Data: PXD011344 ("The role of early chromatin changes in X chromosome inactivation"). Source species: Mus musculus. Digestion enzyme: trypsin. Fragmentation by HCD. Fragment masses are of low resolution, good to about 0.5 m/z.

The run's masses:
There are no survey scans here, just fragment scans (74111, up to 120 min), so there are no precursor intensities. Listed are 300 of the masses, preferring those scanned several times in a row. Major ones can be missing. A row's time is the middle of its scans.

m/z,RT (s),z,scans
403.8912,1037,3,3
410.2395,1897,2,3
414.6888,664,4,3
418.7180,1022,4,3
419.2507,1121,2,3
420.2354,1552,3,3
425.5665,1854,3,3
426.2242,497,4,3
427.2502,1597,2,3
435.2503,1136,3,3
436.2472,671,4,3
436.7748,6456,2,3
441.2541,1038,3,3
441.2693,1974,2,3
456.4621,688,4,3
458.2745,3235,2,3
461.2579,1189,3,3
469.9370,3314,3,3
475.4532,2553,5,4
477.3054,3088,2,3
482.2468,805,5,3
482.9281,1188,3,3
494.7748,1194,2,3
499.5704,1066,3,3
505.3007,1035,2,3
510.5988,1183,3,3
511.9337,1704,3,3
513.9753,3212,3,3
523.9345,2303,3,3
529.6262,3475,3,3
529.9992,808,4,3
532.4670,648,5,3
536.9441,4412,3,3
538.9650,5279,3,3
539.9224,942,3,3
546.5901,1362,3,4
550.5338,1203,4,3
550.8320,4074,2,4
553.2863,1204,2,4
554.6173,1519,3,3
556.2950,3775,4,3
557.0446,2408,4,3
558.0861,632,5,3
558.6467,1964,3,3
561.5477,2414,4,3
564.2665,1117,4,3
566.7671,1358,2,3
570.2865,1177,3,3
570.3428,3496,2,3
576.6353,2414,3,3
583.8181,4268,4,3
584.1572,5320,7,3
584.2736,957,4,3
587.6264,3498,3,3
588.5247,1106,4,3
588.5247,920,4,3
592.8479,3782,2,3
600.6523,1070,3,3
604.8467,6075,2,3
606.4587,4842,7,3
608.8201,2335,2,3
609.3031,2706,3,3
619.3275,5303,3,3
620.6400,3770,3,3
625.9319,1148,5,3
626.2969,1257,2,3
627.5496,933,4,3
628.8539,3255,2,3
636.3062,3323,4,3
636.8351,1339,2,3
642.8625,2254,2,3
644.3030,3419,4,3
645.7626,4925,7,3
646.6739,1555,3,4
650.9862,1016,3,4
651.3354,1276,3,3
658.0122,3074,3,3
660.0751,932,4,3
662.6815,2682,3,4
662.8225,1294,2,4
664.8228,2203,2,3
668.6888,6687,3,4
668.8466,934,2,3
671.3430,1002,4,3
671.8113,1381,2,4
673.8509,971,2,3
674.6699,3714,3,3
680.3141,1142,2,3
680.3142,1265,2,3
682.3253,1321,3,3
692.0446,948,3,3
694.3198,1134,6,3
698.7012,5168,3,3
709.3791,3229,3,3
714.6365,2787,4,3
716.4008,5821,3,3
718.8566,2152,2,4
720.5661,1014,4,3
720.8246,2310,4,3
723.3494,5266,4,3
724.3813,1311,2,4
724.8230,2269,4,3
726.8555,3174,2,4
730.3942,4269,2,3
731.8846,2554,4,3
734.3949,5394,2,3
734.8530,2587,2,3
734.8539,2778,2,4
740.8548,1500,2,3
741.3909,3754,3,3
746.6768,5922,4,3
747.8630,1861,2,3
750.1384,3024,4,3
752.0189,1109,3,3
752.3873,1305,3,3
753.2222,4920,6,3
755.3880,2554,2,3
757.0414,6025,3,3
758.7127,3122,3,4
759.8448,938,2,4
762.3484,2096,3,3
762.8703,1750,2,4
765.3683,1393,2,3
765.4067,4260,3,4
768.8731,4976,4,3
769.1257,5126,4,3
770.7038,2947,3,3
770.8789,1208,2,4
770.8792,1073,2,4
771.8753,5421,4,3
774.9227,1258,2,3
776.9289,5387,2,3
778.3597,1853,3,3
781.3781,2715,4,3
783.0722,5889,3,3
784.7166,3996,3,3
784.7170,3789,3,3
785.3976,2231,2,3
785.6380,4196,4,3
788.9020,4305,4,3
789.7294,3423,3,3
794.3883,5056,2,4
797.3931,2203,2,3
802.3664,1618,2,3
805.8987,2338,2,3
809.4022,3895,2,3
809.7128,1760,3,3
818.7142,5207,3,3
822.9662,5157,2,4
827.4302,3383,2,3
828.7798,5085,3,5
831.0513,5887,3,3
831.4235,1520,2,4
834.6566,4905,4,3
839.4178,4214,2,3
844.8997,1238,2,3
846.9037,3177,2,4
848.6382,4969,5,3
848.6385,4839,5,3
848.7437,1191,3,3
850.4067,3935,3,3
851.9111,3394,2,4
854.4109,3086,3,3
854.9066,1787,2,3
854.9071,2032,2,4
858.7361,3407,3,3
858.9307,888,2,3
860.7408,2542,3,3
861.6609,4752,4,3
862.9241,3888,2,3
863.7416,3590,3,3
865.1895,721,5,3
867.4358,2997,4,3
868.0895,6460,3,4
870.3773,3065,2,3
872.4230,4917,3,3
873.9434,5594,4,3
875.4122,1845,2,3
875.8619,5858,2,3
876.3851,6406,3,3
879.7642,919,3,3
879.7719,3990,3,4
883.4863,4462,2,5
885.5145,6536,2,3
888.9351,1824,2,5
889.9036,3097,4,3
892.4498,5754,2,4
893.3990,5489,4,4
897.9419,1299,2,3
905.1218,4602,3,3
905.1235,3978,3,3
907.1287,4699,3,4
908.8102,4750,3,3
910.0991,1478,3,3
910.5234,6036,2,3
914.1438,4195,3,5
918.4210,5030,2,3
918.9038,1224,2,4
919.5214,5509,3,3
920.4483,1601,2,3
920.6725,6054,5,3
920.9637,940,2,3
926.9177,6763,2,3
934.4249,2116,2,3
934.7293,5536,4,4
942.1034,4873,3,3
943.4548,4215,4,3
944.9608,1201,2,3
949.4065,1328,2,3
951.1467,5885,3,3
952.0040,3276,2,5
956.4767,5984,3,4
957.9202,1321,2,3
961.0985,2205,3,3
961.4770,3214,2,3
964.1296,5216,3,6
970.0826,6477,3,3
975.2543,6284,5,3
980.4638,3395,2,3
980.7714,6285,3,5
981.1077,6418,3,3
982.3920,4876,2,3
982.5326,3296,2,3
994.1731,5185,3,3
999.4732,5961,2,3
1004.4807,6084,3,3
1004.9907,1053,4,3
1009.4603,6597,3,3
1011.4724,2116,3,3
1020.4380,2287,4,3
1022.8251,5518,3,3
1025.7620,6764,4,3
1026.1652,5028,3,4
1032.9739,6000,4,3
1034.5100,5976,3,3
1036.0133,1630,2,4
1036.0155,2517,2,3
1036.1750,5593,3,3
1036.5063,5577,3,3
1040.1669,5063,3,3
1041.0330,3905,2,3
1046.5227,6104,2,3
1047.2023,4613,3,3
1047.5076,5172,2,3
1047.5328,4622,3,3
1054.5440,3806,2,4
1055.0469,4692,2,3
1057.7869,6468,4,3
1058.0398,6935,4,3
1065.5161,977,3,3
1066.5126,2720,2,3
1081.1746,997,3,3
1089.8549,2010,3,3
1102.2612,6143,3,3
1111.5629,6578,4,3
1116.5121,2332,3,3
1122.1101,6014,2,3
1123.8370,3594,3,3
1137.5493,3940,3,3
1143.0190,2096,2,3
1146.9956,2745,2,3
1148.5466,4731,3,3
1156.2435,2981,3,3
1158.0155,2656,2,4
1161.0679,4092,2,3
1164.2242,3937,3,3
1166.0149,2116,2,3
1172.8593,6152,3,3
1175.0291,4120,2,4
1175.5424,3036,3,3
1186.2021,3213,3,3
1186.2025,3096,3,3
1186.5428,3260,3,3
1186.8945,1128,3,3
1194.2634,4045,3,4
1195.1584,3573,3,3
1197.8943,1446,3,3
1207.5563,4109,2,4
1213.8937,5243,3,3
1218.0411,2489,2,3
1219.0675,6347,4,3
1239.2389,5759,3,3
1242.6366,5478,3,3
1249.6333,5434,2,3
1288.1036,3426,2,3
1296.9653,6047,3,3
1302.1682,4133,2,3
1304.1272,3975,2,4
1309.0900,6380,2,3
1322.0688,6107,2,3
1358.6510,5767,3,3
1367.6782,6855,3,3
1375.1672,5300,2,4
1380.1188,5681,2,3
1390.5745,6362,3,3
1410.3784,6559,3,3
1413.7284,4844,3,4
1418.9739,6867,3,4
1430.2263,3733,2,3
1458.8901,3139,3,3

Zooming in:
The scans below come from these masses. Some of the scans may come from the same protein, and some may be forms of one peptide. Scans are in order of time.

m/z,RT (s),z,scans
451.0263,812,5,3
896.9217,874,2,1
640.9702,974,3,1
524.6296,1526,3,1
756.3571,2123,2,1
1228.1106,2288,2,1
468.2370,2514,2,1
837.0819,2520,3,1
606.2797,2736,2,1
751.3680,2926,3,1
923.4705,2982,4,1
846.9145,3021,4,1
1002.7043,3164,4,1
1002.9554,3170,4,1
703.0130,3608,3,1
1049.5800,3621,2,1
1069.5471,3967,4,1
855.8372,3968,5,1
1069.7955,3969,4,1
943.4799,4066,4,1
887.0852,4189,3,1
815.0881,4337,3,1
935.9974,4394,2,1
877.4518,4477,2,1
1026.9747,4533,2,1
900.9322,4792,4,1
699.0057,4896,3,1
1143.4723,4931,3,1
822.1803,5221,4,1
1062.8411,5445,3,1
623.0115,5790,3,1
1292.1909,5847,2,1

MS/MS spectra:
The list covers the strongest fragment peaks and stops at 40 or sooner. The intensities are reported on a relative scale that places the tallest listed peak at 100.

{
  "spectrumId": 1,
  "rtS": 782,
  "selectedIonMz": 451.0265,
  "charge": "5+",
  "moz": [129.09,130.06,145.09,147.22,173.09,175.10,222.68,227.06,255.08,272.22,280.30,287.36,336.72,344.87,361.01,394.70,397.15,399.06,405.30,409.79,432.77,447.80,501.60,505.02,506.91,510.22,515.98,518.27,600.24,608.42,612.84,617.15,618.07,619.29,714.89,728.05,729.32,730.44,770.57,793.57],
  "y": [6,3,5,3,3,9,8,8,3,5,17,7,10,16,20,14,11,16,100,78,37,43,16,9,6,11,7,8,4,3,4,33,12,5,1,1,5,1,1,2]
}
Peak labels: none made
Plausible peptides: no confident match

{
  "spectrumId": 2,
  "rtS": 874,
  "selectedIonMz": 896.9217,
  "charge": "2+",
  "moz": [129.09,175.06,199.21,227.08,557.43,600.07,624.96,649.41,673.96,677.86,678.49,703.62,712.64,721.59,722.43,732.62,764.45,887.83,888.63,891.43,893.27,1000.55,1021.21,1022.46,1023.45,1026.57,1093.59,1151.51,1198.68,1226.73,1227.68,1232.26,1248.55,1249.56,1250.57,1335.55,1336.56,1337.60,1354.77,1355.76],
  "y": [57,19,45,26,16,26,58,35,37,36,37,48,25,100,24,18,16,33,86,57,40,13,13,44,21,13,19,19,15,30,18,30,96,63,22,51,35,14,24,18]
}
Peak labels: y1 at 175.06, y5 at 649.41, y6 at 764.45, y7 at 893.27, y8 at 1022.46, y9 at 1151.51, y10 at 1248.55, y10^2 at 624.96, y11 at 1335.55, y12^2 at 732.62, precursor-H2O^2 at 887.83, y8 13C at 1023.45, y10 13C at 1249.56, y11 13C at 1336.56
Plausible peptides:
#1 ESLKSPEEEDQQAFR (0.99)

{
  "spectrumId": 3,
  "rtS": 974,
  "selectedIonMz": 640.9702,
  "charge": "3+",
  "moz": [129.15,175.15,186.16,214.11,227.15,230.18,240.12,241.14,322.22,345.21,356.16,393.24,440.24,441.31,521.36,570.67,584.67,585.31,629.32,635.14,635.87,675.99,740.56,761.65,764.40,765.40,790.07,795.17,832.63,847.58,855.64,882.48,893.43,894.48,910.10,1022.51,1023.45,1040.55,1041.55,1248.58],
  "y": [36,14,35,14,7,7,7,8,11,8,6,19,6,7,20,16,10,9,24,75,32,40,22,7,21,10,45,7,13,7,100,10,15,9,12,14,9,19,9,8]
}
Against scan 2, this peptide measures about 128.06 Da heavier. The peaks in common include scan 2's y1, y6, y7, y8 and y10.
Peak labels: y1 at 175.15, y2 at 322.22, y3 at 393.24, y4 at 521.36, y6 at 764.40, y7 at 893.43, y8 at 1022.51, y10 at 1248.58, y14^2 at 832.63, b3 at 345.21, b2-H2O at 240.12, b2-NH3 at 241.14, b4-H2O at 440.24, b8-NH3 at 882.48, a2 at 230.18, precursor-H2O^3 at 635.14, y6 13C at 765.40, y7 13C at 894.48, y8 13C at 1023.45
Plausible peptides:
#1 QESLKSPEEEDQQAFR (0.99)

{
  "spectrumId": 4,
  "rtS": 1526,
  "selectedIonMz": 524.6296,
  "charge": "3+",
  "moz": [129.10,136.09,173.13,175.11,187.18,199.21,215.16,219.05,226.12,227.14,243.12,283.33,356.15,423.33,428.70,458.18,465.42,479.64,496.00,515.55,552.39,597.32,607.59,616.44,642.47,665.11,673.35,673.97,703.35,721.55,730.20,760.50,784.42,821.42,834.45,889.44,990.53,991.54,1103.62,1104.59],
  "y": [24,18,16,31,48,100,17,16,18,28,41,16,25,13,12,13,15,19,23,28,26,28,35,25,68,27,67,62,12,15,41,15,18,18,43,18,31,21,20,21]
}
Peak labels: y1 at 175.11, y6 at 760.50, y7 at 889.44, y8 at 990.53, y8^2 at 496.00, y9 at 1103.62, y9^2 at 552.39, y10^2 at 616.44, y11^2 at 673.35, y12^2 at 730.20, b2 at 227.14, a2 at 199.21, y8 13C at 991.54
Plausible peptides:
#1 LINQLTEEKNTLR (0.99)

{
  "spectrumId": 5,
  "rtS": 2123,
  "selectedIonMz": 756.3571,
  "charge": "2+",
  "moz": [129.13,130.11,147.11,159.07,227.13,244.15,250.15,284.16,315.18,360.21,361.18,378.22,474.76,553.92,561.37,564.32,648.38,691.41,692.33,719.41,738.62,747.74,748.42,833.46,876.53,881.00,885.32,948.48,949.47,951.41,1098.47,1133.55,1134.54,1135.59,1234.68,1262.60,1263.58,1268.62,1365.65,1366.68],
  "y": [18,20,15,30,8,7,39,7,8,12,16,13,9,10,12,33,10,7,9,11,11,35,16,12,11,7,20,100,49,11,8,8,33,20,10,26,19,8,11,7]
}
Peak labels: y1 at 147.11, y2 at 250.15, y3 at 378.22, y4 at 564.32, y8 at 951.41, y9 at 1098.47, y11 at 1268.62, b2 at 244.15, b5 at 561.37, b6 at 648.38, b7 at 719.41, b8 at 833.46, b9 at 948.48, b9^2 at 474.76, b10 at 1134.54, b11 at 1262.60, b12 at 1365.65, y1-H2O at 129.13, y1-NH3 at 130.11, y3-H2O at 360.21, y3-NH3 at 361.18, b2-NH3 at 227.13, b3-NH3 at 284.16, a7 at 691.41, precursor-H2O^2 at 747.74, Imm-W at 159.07, b9 13C at 949.47, b10 13C at 1135.59, b11 13C at 1263.58, b12 13C at 1366.68
Plausible peptides:
#1 SRGLFSANDWQCK (0.99)

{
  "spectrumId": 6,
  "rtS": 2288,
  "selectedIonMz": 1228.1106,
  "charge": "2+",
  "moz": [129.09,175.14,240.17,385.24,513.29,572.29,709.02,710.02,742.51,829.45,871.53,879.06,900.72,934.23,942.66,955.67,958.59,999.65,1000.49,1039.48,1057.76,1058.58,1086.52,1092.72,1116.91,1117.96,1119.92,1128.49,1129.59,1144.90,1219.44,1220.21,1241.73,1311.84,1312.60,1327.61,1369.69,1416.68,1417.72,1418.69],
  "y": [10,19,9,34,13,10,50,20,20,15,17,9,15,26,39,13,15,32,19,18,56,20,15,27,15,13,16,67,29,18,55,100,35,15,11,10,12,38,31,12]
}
Peak labels: y1 at 175.14, y3 at 385.24, y4 at 513.29, y6 at 742.51, y7 at 871.53, y8 at 999.65, y9 at 1128.49, y10 at 1241.73, y11 at 1369.69, y15^2 at 942.66, y18^2 at 1092.72, b6 at 572.29, b8 at 829.45, b9 at 958.59, b10 at 1086.52, b12 at 1327.61, precursor-H2O^2 at 1219.44, y8 13C at 1000.49, y9 13C at 1129.59
Plausible peptides:
#1 SLAGQDQEEQKLEQETQQPLR (0.99)

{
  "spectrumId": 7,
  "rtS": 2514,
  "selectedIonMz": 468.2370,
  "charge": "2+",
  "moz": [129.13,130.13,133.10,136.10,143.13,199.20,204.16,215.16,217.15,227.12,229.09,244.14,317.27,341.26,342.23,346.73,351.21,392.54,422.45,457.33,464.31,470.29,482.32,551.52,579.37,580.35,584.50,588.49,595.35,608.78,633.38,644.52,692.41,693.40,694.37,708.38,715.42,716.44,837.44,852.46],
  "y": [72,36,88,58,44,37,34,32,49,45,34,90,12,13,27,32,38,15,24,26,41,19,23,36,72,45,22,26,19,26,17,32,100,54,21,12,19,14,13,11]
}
Peak labels: y2 at 204.16, y3 at 351.21, y4 at 464.31, y5 at 595.35, y6 at 692.41, y6^2 at 346.73, b2 at 244.14, b3 at 341.26, y1-H2O at 129.13, b2-NH3 at 227.12, b6-NH3 at 715.42, y6 13C at 693.40
Plausible peptides:
#1 DQPMLFGK (0.99)

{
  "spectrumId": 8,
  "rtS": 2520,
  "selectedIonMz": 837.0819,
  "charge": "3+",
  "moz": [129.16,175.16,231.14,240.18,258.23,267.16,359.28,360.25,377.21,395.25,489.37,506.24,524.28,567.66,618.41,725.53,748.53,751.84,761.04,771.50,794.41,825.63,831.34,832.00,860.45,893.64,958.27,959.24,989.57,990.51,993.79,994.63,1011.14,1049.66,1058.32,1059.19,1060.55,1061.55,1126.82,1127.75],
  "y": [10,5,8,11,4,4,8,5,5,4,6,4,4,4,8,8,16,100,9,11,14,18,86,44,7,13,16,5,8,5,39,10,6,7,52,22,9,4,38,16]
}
Peak labels: y1 at 175.16, y5 at 489.37, y6 at 618.41, y8 at 860.45, y9 at 989.57, y10 at 1060.55, y16^2 at 893.64, y17^2 at 958.27, y18^2 at 993.79, y19^2 at 1058.32, y20^2 at 1126.82, y21^3 at 794.41, b2 at 258.23, b3 at 395.25, b4 at 524.28, b12^2 at 725.53, b13^2 at 761.04, b14^2 at 825.63, b17^2 at 1011.14, b2-H2O at 240.18, b3-H2O at 377.21, b4-H2O at 506.24, y20^3 or b13-H2O^2 at 751.84, precursor-H2O^3 at 831.34, y9 13C at 990.51, y10 13C at 1061.55
Plausible peptides:
#1 EKHEAEVQRDNLAEELESVAGR (0.99)

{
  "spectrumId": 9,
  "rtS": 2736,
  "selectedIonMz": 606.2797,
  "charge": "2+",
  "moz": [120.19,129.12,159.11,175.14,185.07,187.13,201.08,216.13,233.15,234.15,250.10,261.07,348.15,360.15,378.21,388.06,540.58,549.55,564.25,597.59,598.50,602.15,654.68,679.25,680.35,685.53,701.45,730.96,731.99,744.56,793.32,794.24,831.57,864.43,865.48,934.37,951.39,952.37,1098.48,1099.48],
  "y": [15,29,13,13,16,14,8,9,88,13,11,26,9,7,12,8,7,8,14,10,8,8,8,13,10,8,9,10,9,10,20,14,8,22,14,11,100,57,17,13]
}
Relative to scan 5, this peptide measures about 300.15 Da lighter. Recurring here: that scan's y2, y3, y4, y8 and y9. Shifted by that mass: scan 5's b5 to 261.07 (b2 here), b6 to 348.15 (b3 here).
Peak labels: y2 at 250.10, y3 at 378.21, y4 at 564.25, y5 at 679.25, y6 at 793.32, y7 at 864.43, y8 at 951.39, y9 at 1098.48, y9^2 at 549.55, b2 at 261.07, b3 at 348.15, y1-H2O at 129.12, y3-H2O at 360.15, y8-NH3 at 934.37, y9-H2O^2 at 540.58, a2 at 233.15, precursor-H2O^2 at 597.59, Imm-F at 120.19, Imm-W at 159.11, y7 13C at 865.48, y8 13C at 952.37, y9 13C at 1099.48
Plausible peptides:
#1 LFSANDWQCK (0.99)

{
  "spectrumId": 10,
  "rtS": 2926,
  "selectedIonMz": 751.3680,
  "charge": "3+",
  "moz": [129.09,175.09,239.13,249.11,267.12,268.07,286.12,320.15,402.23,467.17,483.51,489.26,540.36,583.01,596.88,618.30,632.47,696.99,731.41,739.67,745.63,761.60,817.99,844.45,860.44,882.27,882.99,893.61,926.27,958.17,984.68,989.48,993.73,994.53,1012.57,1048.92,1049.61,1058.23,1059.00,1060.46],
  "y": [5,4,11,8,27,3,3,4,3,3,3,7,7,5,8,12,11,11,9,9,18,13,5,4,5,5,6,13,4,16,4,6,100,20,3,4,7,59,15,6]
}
Relative to scan 8, this peptide measures about 257.14 Da lighter. Recurring here: that scan's y6, y8, y9, y10, y16^2, y17^2, y18^2 and y19^2. Moved by the same mass, divided by the ion's charge: scan 8's b4 to 267.12 (b2 here), b12^2 to 596.88 (b10^2 here), b13^2 to 632.47 (b11^2 here), b14^2 to 696.99 (b12^2 here), b17^2 to 882.27 (b15^2 here).
Peak labels: y1 at 175.09, y4 at 402.23, y5 at 489.26, y6 at 618.30, y7 at 731.41, y8 at 860.44, y9 at 989.48, y10 at 1060.46, y16^2 at 893.61, y17^2 at 958.17, y18^2 at 993.73, y19^2 at 1058.23, b2 at 267.12, b4 at 467.17, b9^2 at 540.36, b10^2 at 596.88, b11^2 at 632.47, b12^2 at 696.99, b13^2 at 761.60, b14^2 at 817.99, b15^2 at 882.27, y3-NH3 at 286.12, y18-H2O^2 at 984.68, b2-H2O at 249.11, b3-H2O at 320.15, a2 at 239.13, precursor-H2O^3 at 745.63
Plausible peptides:
#1 HEAEVQRDNLAEELESVAGR (0.99)

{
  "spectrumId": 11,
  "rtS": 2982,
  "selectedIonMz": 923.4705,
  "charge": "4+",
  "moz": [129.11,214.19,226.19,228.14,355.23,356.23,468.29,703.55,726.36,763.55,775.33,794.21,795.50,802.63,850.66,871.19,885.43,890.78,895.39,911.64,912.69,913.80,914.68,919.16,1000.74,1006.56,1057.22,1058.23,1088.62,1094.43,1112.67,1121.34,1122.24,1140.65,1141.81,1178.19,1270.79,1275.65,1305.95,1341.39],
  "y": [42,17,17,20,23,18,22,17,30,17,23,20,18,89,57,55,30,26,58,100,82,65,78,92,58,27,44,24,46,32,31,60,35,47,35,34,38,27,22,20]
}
Peak labels: y17^2 at 1000.74, y19^2 at 1121.34, y20^2 at 1178.19, y22^2 at 1270.79, y23^2 at 1305.95, y23^3 at 871.19, y24^2 at 1341.39, b2 at 228.14, b6 at 726.36, b4-NH3 at 468.29, b7-H2O at 795.50, y30^3 or y19-H2O^2 at 1112.67, precursor-H2O^4 at 919.16
Plausible peptides:
#1 QVQELQSPVAAGQLQLTETEASHRAEIECLQQR (0.90)

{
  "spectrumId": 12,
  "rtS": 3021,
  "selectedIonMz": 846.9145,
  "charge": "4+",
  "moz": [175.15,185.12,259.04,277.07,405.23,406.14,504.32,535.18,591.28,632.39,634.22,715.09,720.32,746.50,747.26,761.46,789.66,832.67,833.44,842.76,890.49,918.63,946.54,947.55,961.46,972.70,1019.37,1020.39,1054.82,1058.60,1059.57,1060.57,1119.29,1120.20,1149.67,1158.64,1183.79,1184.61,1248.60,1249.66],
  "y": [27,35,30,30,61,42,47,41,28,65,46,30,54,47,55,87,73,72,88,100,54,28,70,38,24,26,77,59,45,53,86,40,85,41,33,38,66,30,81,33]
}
Peak labels: y1 at 175.15, y3 at 405.23, y4 at 504.32, y5 at 632.39, y6 at 761.46, y7 at 890.49, b18^2 at 1054.82, b19^2 at 1119.29, b19^3 at 746.50, b20^2 at 1183.79, b20^3 at 789.66, b21^2 at 1248.60, b21^3 at 832.67, b23^3 at 918.63, b24^3 at 961.46, a2 at 185.12, y8 or b17^2 at 1019.37, precursor-H2O^4 at 842.76
Plausible peptides:
#1 IVNHLEKESQEFLRSPEAEEEEEQVMVR (0.90)

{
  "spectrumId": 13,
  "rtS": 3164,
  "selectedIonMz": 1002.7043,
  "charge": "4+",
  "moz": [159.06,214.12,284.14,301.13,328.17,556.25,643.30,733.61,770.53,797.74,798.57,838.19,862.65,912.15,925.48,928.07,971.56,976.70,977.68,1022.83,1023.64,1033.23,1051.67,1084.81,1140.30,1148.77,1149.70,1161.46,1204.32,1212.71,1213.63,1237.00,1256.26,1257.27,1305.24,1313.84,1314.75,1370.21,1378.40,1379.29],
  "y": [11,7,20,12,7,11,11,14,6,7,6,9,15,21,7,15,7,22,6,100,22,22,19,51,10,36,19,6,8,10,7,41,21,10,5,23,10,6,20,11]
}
Peak labels: y12^2 at 733.61, y13^2 at 797.74, y14^2 at 862.65, y16^2 at 976.70, y17^2 at 1033.23, y18^2 at 1084.81, y19^2 at 1148.77, y20^2 at 1212.71, y21^2 at 1256.26, y22^2 at 1313.84, y23^2 at 1378.40, y27^3 at 1022.83, y28^3 at 1051.67, y31^3 at 1161.46, y33^3 at 1237.00, b2 at 301.13, b2-NH3 at 284.14, b8-H2O at 925.48, y21^3 or b7-H2O at 838.19, y15^2 or b17-H2O^2 at 912.15, Imm-W at 159.06
Plausible peptides:
#1 WNPETVESPGGVEDSQQCLEVEEGPEREQHQESLR (0.99)

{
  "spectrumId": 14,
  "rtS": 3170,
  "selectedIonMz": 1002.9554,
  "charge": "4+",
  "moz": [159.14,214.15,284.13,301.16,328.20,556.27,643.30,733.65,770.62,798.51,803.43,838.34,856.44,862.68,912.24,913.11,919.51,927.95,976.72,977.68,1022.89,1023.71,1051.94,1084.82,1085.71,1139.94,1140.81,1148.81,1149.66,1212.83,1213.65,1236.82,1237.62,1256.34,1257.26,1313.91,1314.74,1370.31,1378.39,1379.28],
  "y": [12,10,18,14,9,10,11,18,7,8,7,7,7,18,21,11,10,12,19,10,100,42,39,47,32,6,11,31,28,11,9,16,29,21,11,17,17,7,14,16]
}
Peak labels: y12^2 at 733.65, y14^2 at 862.68, y16^2 at 976.72, y18^2 at 1084.82, y19^2 at 1148.81, y20^2 at 1212.83, y21^2 at 1256.34, y22^2 at 1313.91, y23^2 at 1378.39, y23^3 at 919.51, y27^3 at 1022.89, y28^3 at 1051.94, y33^3 at 1236.82, b2 at 301.16, b7 at 856.44, b2-NH3 at 284.13, b7-H2O at 838.34, y15^2 or b17-H2O^2 at 912.24, Imm-W at 159.14
Plausible peptides:
#1 WNPETVESPGGVEDSQQCLEVEEGPEREQHQESLR as its M+1 isotope (0.50)
#2 WNPETVESPGGVEDSQQCLEVEEGPEREQHQ[+0.9840]ESLR (0.20)
#3 WNPETVESPGGVEDSQQCLEVEEGPEREQ[+0.9840]HQESLR (0.10)

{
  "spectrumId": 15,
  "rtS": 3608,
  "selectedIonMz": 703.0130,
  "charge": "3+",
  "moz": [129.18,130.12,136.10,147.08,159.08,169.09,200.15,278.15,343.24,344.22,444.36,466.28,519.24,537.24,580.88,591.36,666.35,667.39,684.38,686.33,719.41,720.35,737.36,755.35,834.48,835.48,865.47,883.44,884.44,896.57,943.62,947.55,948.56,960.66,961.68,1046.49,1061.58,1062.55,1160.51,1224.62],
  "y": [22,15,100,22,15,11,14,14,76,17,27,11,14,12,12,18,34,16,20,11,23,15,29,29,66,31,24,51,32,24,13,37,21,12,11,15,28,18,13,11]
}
Peak labels: y1 at 147.08, y3 at 343.24, y4 at 444.36, y5 at 591.36, y6 at 719.41, y7 at 834.48, y8 at 947.55, y9 at 1061.58, y10 at 1224.62, b5 at 466.28, b6 at 537.24, b7 at 684.38, b8 at 755.35, b9 at 883.44, b10 at 1046.49, b11 at 1160.51, b11^2 at 580.88, y1-H2O at 129.18, b2-H2O at 169.09, b6-H2O at 519.24, b7-H2O at 666.35, b8-H2O at 737.36, a2 at 159.08, Imm-Y at 136.10, b7-H2O 13C at 667.39, y7 13C at 835.48, b9 13C at 884.44, y8 13C at 948.56, y9 13C at 1062.55
Plausible peptides:
#1 EGAAHAFAQYNLDQFTPVK (0.99)

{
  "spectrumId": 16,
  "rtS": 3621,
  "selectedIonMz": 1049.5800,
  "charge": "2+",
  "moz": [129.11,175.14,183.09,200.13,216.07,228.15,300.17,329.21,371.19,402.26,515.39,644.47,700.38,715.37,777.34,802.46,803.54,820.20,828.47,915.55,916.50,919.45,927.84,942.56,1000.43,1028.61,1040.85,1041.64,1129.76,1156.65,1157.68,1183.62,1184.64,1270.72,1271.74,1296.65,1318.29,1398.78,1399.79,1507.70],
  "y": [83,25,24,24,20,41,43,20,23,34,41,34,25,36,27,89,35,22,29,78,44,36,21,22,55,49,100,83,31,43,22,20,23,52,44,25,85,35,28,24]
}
Peak labels: y1 at 175.14, y4 at 402.26, y5 at 515.39, y6 at 644.47, y7 at 715.37, y8 at 802.46, y9 at 915.55, y10 at 1028.61, y11 at 1156.65, y12 at 1270.72, y13 at 1398.78, y18^2 at 1000.43, b2 at 228.15, b3 at 329.21, b6 at 700.38, b7 at 828.47, b8 at 942.56, b10 at 1183.62, b11 at 1296.65, y15-H2O^2 at 820.20, a2 at 200.13, precursor-H2O^2 at 1040.85, y8 13C at 803.54, y9 13C at 916.50, y11 13C at 1157.68, y12 13C at 1271.74, y13 13C at 1399.79
Plausible peptides:
#1 VKTLEEQNQLLSAELGGLR (0.99)

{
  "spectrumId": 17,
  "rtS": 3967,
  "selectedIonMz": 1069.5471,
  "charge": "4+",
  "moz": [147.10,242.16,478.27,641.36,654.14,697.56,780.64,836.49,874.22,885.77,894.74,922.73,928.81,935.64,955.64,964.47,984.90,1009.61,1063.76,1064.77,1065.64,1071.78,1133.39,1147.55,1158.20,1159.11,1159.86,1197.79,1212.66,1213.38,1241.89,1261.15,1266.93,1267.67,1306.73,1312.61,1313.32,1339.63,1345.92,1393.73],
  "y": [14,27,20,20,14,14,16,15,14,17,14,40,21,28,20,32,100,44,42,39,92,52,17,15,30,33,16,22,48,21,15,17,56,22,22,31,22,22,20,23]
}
Peak labels: y1 at 147.10, y7 at 836.49, y8 at 964.47, y11 at 1306.73, y11^2 at 654.14, y12 at 1393.73, y12^2 at 697.56, y20^2 at 1133.39, y31^3 at 1158.20, y32^3 at 1212.66, y33^3 at 1266.93, y34^3 at 1312.61, b2 at 242.16, b4 at 478.27, b5 at 641.36, b13^2 at 780.64, b21^2 at 1241.89, b23^3 at 894.74, b24^3 at 928.81, b28^3 at 1071.78, b30^3 at 1147.55, b18^2 or y9 at 1063.76, b35^3 or y35-H2O^3 at 1339.63
Plausible peptides:
#1 IQVHYYEDGNVQLVSHKDIQDSLTVSNEVQTAKEFIK (0.90)

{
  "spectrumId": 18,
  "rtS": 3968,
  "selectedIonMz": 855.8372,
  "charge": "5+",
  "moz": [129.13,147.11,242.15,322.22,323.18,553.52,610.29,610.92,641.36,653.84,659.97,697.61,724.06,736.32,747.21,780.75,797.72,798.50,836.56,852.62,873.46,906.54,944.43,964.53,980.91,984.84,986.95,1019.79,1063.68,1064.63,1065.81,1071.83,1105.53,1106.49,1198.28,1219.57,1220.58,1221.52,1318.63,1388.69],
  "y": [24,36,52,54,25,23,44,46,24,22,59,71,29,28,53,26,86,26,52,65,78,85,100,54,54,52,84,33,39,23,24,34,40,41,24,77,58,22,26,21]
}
Same neutral mass as scan 17, in a different charge state and at about the same time. Shared peaks include that scan's b5, b13^2, b28^3, y1, y7, y8, y11^2 and y12^2.
Peak labels: y1 at 147.11, y7 at 836.56, y8 at 964.53, y9 at 1063.68, y11^2 at 653.84, y12^2 at 697.61, y24^3 at 906.54, y26^3 at 986.95, b2 at 242.15, b5 at 641.36, b9 at 1105.53, b9^2 at 553.52, b10 at 1219.57, b10^2 at 610.29, b11 at 1318.63, b11^2 at 659.97, b12^2 at 724.06, b13^2 at 780.75, b28^3 at 1071.83, y1-H2O at 129.13, b19^3 or y13^2 at 747.21, b15^2 or y23^3 at 873.46, precursor-H2O^5 at 852.62, y9 13C at 1064.63, b10 13C at 1220.58
Plausible peptides:
#1 IQVHYYEDGNVQLVSHKDIQDSLTVSNEVQTAKEFIK (0.90)

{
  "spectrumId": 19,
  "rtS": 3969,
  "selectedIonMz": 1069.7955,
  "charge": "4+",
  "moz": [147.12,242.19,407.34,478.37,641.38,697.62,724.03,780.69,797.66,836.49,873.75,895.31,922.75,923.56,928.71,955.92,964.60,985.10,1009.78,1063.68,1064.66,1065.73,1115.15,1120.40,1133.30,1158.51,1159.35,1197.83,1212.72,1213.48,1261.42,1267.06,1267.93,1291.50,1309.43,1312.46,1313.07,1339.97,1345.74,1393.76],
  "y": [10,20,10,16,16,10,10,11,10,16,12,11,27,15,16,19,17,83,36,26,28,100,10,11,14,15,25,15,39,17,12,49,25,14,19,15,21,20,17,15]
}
Peak labels: y1 at 147.12, y3 at 407.34, y7 at 836.49, y8 at 964.60, y9 at 1063.68, y12 at 1393.76, y12^2 at 697.62, y14^2 at 797.66, y20^2 at 1133.30, y23^2 at 1309.43, y30^3 at 1115.15, y32^3 at 1212.72, y33^3 at 1267.06, y34^3 at 1312.46, y35^3 at 1345.74, b2 at 242.19, b4 at 478.37, b5 at 641.38, b12^2 at 724.03, b13^2 at 780.69, b15^2 at 873.75, b19^2 at 1120.40, b24^3 at 928.71
Plausible peptides:
#1 IQVHYYEDGNVQLVSHKDIQDSLTVSNEVQTAKEFIK as its M+1 isotope (0.80)

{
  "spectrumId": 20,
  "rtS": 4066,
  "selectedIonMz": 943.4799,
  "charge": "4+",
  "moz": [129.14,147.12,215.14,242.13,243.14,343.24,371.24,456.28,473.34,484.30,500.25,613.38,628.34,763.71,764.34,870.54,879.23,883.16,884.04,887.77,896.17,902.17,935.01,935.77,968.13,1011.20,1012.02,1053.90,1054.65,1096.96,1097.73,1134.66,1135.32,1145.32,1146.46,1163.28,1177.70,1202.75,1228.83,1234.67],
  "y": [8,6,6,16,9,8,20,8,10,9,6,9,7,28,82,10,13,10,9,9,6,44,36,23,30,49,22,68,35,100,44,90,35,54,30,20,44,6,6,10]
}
Peak labels: y1 at 147.12, y9^2 at 473.34, y20^2 at 1145.32, y21^2 at 1202.75, y23^3 at 883.16, y24^3 at 902.17, y25^3 at 935.01, y26^3 at 968.13, y28^3 at 1053.90, y30^3 at 1134.66, b2 at 129.14, b3 at 242.13, b4 at 371.24, b5 at 484.30, b6 at 613.38, b8 at 870.54, a4 at 343.24, a5 at 456.28, y19^2 or y29^3 at 1096.96, y31^3 or y11-H2O at 1177.70
Plausible peptides:
#1 AGLELEQEVVGLEDPRHFAREEAIHPSLGEESVK (0.90)

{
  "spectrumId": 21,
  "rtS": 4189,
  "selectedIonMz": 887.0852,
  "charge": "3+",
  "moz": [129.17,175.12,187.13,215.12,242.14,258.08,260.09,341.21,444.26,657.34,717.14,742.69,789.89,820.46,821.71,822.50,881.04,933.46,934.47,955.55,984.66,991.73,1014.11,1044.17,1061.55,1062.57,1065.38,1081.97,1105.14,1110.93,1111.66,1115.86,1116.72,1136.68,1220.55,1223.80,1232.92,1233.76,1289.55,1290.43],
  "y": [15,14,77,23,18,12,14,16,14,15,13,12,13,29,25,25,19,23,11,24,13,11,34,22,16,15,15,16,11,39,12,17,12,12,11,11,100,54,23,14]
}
Peak labels: y1 at 175.12, y5 at 657.34, y6 at 820.46, y7 at 933.46, y8 at 1061.55, b2 at 260.09, b13^2 at 742.69, b2-H2O at 242.14, precursor-H2O^3 at 881.04, y7 13C at 934.47
Plausible peptides:
#1 MQEPSPHTFDDAQLQIYTLMHR as its M+1 isotope (0.80)
#2 MQEPSPHTFDDAQLQ[+0.9840]IYTLMHR (0.05)

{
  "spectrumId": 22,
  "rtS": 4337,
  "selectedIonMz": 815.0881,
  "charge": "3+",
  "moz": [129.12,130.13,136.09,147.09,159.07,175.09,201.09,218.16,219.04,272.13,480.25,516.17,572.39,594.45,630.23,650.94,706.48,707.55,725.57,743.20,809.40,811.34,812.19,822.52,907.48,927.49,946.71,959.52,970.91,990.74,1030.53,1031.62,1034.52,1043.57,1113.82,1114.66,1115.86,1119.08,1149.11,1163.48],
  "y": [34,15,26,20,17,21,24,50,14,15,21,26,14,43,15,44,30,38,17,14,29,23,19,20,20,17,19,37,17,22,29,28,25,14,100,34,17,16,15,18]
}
Peak labels: y1 at 147.09, y2 at 218.16, y7 at 822.52, y8 at 959.52, y9 at 1030.53, y10^2 at 572.39, y16^2 at 907.48, b5 at 630.23, b10^2 at 594.45, b11^2 at 650.94, b12^2 at 707.55, b14^2 at 811.34, b19^2 at 1113.82, b20^2 at 1149.11, y1-H2O at 129.12, y2-NH3 at 201.09, b17-H2O^2 at 990.74, precursor-H2O^3 at 809.40
Plausible peptides:
#1 SRKEEEDLEALIAHFQTLDAK (0.90)

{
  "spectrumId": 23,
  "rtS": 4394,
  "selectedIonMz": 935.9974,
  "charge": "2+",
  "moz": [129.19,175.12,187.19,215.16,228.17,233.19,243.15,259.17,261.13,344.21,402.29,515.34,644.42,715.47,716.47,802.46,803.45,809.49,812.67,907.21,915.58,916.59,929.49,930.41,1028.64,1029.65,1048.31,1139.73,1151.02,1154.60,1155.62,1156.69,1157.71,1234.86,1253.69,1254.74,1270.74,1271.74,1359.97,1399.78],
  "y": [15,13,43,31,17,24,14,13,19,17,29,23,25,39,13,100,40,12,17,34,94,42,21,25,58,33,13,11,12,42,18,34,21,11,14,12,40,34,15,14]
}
Against scan 16, this peptide measures about 227.17 Da lighter. Recurring here: that scan's y5, y6, y7, y8, y9, y10, y11 and y12.
Peak labels: y1 at 175.12, y4 at 402.29, y5 at 515.34, y6 at 644.42, y7 at 715.47, y8 at 802.46, y9 at 915.58, y10 at 1028.64, y11 at 1156.69, y12 at 1270.74, b2 at 215.16, b3 at 344.21, y12-NH3 at 1253.69, a2 at 187.19, y11-NH3 or b10-NH3 at 1139.73, y7 13C at 716.47, y8 13C at 803.45, y9 13C at 916.59, y10 13C at 1029.65, y11 13C at 1157.71, y12-NH3 13C at 1254.74, y12 13C at 1271.74
Plausible peptides:
#1 TLEEQNQLLSAELGGLR (0.99)

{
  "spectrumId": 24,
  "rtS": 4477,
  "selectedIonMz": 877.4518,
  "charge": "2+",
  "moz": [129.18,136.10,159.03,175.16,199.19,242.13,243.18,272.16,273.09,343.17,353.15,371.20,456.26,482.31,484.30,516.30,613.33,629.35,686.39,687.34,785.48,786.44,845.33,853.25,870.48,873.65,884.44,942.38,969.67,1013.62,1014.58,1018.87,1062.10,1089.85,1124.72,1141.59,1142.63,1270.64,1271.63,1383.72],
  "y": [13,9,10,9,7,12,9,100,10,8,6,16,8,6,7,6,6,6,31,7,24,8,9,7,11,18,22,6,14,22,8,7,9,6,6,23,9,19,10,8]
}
Against scan 20, this peptide measures about 2017.00 Da lighter. Recurring here: that scan's b2, b3, b4, b5, b6 and b8.
Peak labels: y1 at 175.16, y2 at 272.16, y4 at 516.30, y5 at 629.35, y6 at 686.39, y7 at 785.48, y8 at 884.44, y9 at 1013.62, y10 at 1141.59, y11 at 1270.64, y12 at 1383.72, b2 at 129.18, b3 at 242.13, b4 at 371.20, b5 at 484.30, b6 at 613.33, b8 at 870.48, b9 at 969.67, y10-NH3 at 1124.72, b4-H2O at 353.15, a4 at 343.17, a5 at 456.26, y6 13C at 687.34, y7 13C at 786.44, y9 13C at 1014.58, y10 13C at 1142.63, y11 13C at 1271.63
Plausible peptides:
#1 AGLELEQEVVGLEDPR (0.99)

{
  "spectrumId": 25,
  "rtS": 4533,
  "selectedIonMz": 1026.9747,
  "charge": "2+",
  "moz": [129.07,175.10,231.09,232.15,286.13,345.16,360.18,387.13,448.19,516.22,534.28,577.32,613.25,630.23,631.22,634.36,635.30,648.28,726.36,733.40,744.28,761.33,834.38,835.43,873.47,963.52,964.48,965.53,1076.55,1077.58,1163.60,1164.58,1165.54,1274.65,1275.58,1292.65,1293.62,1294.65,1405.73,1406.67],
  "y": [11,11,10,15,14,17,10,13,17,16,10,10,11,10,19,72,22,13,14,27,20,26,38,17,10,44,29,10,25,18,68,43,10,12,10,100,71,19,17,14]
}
Peak labels: y2 at 232.15, y3 at 345.16, y4 at 448.19, y5 at 577.32, y6 at 634.36, y7 at 733.40, y8 at 834.38, y9 at 963.52, y10 at 1076.55, y11 at 1163.60, y12 at 1292.65, y13 at 1405.73, b5 at 534.28, b6 at 648.28, b7 at 761.33, y12-H2O at 1274.65, b3-H2O at 286.13, b4-H2O at 387.13, b5-H2O at 516.22, b6-H2O at 630.23, b6-NH3 at 631.22, b7-NH3 at 744.28, b8-NH3 at 873.47, b2 or y1 at 175.10, y6 13C at 635.30, y8 13C at 835.43, y9 13C at 964.48, y10 13C at 1077.58, y11 13C at 1164.58, y12 13C at 1293.62, y13 13C at 1406.67
Plausible peptides:
#1 SSETENIESLETVGECLGR (0.99)

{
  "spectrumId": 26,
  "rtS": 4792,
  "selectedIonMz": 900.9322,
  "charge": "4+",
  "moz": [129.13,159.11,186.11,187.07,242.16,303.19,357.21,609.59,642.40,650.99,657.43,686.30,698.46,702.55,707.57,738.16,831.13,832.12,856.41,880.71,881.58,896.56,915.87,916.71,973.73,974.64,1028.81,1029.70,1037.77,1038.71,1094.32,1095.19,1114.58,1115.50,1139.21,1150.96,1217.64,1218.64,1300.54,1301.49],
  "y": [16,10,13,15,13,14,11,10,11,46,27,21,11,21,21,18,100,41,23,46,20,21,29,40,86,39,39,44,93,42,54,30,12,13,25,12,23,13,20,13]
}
Peak labels: y2 at 303.19, y5 at 657.43, y11 at 1217.64, y11^2 at 609.59, y12^2 at 702.55, y13^2 at 738.16, y15^2 at 831.13, y16^2 at 880.71, y18^2 at 973.73, y19^2 at 1037.77, y20^2 at 1094.32, y21^2 at 1150.96, y32^3 at 1139.21, b2 at 186.11, b7 at 686.30, b9 at 856.41, b11 at 1114.58, b13 at 1300.54, b13^2 at 650.99, b14^2 at 707.57, y17^2 or y25^3 at 915.87, precursor-H2O^4 at 896.56, Imm-W at 159.11, y11 13C at 1218.64, b13 13C at 1301.49
Plausible peptides:
#1 GQGGEEKAVEEGELLQDAVGEAWSLGSSEPKEQR as its M+1 isotope (0.80)
#2 GQGGEEKAVEEGELLQ[+0.9840]DAVGEAWSLGSSEPKEQR (0.05)

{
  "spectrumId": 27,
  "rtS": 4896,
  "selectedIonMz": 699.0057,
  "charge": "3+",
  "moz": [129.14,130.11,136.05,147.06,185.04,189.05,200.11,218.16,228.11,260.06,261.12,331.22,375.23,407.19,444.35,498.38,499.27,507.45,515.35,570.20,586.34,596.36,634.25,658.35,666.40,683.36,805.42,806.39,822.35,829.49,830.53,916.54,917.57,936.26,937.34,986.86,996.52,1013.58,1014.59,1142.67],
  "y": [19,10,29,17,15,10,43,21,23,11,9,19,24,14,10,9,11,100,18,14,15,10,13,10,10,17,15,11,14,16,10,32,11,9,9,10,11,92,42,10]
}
Peak labels: y1 at 147.06, y2 at 218.16, y3 at 331.22, y4 at 444.35, y5 at 515.35, y6 at 586.34, y8 at 829.49, y9 at 916.54, y10 at 1013.58, y10^2 at 507.45, y11 at 1142.67, b2 at 228.11, b3 at 375.23, b5 at 634.25, b7 at 822.35, y1-H2O at 129.14, y7-NH3 at 683.36, y10-NH3 at 996.52, b7-NH3 at 805.42, a2 or y2-H2O at 200.11, y10-H2O^2 or y5-NH3 at 498.38, y8 13C at 830.53, y9 13C at 917.57, y10 13C at 1014.59
Plausible peptides:
#1 NLFMQMGMEPSENAAIIAK (0.99)

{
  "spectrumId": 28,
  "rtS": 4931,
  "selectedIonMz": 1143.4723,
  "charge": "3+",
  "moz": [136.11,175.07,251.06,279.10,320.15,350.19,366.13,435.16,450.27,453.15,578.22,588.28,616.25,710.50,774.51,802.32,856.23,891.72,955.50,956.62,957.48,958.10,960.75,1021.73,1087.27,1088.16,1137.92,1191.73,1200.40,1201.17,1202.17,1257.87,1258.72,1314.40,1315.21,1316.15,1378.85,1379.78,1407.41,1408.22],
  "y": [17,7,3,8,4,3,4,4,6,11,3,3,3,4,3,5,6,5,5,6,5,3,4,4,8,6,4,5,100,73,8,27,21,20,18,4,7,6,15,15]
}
Peak labels: y3 at 450.27, y7 at 955.50, y12^2 at 774.51, y16^2 at 1021.73, y19^2 at 1200.40, y20^2 at 1257.87, y21^2 at 1314.40, y22^2 at 1378.85, y23^2 at 1407.41, b4 at 453.15, b5 at 616.25, b7 at 802.32, b3-H2O at 320.15, b4-H2O at 435.16, a5 at 588.28, Imm-Y at 136.11
Plausible peptides:
#1 SSYDYGELDPEMEMAYEGQYDAYRDQFR (0.99)

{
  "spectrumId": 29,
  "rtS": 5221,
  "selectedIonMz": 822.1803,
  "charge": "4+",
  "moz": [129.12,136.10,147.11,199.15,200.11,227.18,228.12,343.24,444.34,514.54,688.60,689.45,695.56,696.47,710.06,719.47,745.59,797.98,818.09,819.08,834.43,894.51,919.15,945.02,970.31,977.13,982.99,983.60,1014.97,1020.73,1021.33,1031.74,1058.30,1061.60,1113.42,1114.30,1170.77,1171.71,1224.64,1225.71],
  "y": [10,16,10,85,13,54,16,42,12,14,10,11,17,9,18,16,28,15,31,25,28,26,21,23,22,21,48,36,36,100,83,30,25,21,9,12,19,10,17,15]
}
Relative to scan 15, the neutral mass is about 1178.67 Da heavier. The peaks in common include scan 15's y1, y3, y4, y6, y7, y9 and y10.
Peak labels: y1 at 147.11, y3 at 343.24, y4 at 444.34, y6 at 719.47, y7 at 834.43, y9 at 1061.60, y10 at 1224.64, y25^3 at 945.02, y26^3 at 982.99, y27^3 at 1020.73, y28^3 at 1058.30, b2 at 227.18, b19^2 at 1031.74, b20^2 at 1113.42, y1-H2O at 129.12, b14-H2O^2 at 745.59, a2 at 199.15, Imm-Y at 136.10, y10 13C at 1225.71
Plausible peptides:
#1 LLLNNDNLLREGAAHAFAQYNLDQFTPVK (0.90)

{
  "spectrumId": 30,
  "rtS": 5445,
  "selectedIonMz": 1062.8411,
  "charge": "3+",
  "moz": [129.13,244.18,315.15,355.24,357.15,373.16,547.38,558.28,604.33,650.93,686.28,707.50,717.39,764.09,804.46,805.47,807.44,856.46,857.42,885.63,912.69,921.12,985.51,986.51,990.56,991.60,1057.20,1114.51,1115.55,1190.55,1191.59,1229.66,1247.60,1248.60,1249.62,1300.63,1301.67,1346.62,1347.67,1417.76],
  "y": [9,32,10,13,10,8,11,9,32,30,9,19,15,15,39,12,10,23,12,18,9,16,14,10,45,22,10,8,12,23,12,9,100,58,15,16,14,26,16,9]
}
Peak labels: y2 at 244.18, y3 at 373.16, y5 at 547.38, y6 at 604.33, y7 at 717.39, y8 at 804.46, y9 at 990.56, y11 at 1190.55, y12 at 1247.60, y13 at 1346.62, y14 at 1417.76, b6 at 558.28, b7 at 686.28, b9 at 856.46, b10 at 985.51, b11 at 1114.51, b13 at 1300.63, b13^2 at 650.93, b14^2 at 707.50, b15^2 at 764.09, b17^2 at 885.63, b18^2 at 921.12, y1-H2O at 129.13, y3-H2O at 355.24, y12-H2O at 1229.66, precursor-H2O^3 at 1057.20, y8 13C at 805.47, b9 13C at 857.42, b10 13C at 986.51, y9 13C at 991.60, y11 13C at 1191.59, y12 13C at 1248.60, b13 13C at 1301.67, y13 13C at 1347.67
Plausible peptides:
#1 GQGGEEKAVEEGELLQDAVGEAWSLGSSEPK (0.99)

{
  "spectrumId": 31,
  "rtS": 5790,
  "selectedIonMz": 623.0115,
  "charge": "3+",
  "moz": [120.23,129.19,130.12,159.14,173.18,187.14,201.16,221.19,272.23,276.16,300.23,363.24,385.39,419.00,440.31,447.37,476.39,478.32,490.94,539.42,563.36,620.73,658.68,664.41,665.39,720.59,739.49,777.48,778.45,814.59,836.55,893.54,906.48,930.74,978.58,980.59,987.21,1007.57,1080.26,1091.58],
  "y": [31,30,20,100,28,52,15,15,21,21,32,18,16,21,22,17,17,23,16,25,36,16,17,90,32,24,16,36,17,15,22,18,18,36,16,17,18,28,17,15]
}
Peak labels: y2 at 276.16, y3 at 363.24, y4 at 476.39, y5 at 563.36, y6 at 664.41, y7 at 777.48, y8 at 906.48, y9 at 1007.57, b2 at 187.14, b3 at 300.23, a2 at 159.14, a3 at 272.23, Imm-F at 120.23, y6 13C at 665.39, y7 13C at 778.45
Plausible peptides:
#1 SVLLATFQTELTSLSTR (0.99)

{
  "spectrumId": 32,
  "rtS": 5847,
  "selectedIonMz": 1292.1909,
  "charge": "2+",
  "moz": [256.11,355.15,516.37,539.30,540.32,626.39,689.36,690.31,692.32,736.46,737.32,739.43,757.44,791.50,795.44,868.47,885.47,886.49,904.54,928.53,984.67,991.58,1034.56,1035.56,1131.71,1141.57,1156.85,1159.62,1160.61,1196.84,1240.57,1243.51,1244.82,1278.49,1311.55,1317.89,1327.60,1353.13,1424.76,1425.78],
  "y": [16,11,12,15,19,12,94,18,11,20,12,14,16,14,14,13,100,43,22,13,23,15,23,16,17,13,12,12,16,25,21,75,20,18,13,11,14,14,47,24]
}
Peak labels: y6 at 689.36, y8 at 885.47, y9 at 984.67, y10 at 1131.71, y12 at 1327.60, y13 at 1424.76, y20^2 at 1034.56, b3 at 256.11, b5 at 516.37, b9 at 904.54, b12 at 1159.62, y8-NH3 at 868.47, b8-H2O at 757.44, b12-H2O at 1141.57, y6 13C at 690.31, y8 13C at 886.49, y13 13C at 1425.78
Plausible peptides:
#1 LAALFSTAEPSAPPVFVPVPQETSK (0.90)

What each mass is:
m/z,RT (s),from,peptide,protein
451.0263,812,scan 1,unlabelled,-
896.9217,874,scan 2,ESLKSPEEEDQQAFR,Nes
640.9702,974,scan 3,QESLKSPEEEDQQAFR,Nes
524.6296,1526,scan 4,LINQLTEEKNTLR,Akap9
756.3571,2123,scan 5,SRGLFSANDWQCK,Zranb2
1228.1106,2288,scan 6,SLAGQDQEEQKLEQETQQPLR,Nes
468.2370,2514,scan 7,DQPMLFGK,Akap9
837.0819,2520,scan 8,EKHEAEVQRDNLAEELESVAGR,Nes
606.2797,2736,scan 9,LFSANDWQCK,Zranb2
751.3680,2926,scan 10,HEAEVQRDNLAEELESVAGR,Nes
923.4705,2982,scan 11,QVQELQSPVAAGQLQLTETEASHRAEIECLQQR,Akap9
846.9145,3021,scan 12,IVNHLEKESQEFLRSPEAEEEEEQVMVR,Nes
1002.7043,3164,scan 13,WNPETVESPGGVEDSQQCLEVEEGPEREQHQESLR,Nes
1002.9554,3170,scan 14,WNPETVESPGGVEDSQQCLEVEEGPEREQHQESLR as its M+1 isotope (only a guess),"Nes, if the peptide is right"
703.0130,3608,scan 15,EGAAHAFAQYNLDQFTPVK,Capza2
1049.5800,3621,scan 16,VKTLEEQNQLLSAELGGLR,Nes
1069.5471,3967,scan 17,IQVHYYEDGNVQLVSHKDIQDSLTVSNEVQTAKEFIK,Capza2
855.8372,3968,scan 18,IQVHYYEDGNVQLVSHKDIQDSLTVSNEVQTAKEFIK,Capza2
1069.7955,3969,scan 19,IQVHYYEDGNVQLVSHKDIQDSLTVSNEVQTAKEFIK as its M+1 isotope (uncertain),"Capza2, if the peptide is right"
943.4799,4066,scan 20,AGLELEQEVVGLEDPRHFAREEAIHPSLGEESVK,Nes
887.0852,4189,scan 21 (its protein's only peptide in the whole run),MQEPSPHTFDDAQLQIYTLMHR as its M+1 isotope (uncertain),Rgs19 (rests on one peptide)
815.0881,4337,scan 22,SRKEEEDLEALIAHFQTLDAK,Klhdc4
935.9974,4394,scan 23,TLEEQNQLLSAELGGLR,Nes
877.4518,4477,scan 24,AGLELEQEVVGLEDPR,Nes
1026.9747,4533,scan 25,SSETENIESLETVGECLGR,Nes
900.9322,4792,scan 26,GQGGEEKAVEEGELLQDAVGEAWSLGSSEPKEQR as its M+1 isotope (uncertain),Nes
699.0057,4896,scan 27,NLFMQMGMEPSENAAIIAK,Ppp1r9a
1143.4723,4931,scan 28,SSYDYGELDPEMEMAYEGQYDAYRDQFR,Akap8l
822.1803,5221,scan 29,LLLNNDNLLREGAAHAFAQYNLDQFTPVK,Capza2
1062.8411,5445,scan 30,GQGGEEKAVEEGELLQDAVGEAWSLGSSEPK,Nes
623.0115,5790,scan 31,SVLLATFQTELTSLSTR,Akap9
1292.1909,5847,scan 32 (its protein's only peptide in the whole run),LAALFSTAEPSAPPVFVPVPQETSK,Rbm34 (rests on one peptide)

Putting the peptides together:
- Scans 2, 3, 6, 8, 10, 12, 13, 16, 20, 23, 24, 25, 26 and 30: 14 peptides of Nestin (Nes, Q6P5H2). These scans cover residues 26-44, 73-94, 726-741, 949-976, 1032-1052, 1106-1124, 1181-1215, 1264-1297 and 1354-1387 of its 1864 residues. Scan 14 may belong here too.
- Scans 4, 7, 11 and 31: 4 peptides of A-kinase anchor protein 9 (Akap9, Q70FJ1). These scans cover residues 1301-1333, 2235-2242, 2932-2948 and 3488-3500 of its 3797 residues.
- Scans 5 and 9: 2 peptides of Zinc finger Ran-binding domain-containing protein 2 (Zranb2, Q9R020). These scans cover residues 60-72 of its 330 residues.
- Scans 15, 17, 18 and 29: 3 peptides of F-actin-capping protein subunit alpha-2 (Capza2, P47754). These scans cover residues 38-66 and 194-230 of its 286 residues. Scan 19 may belong here too.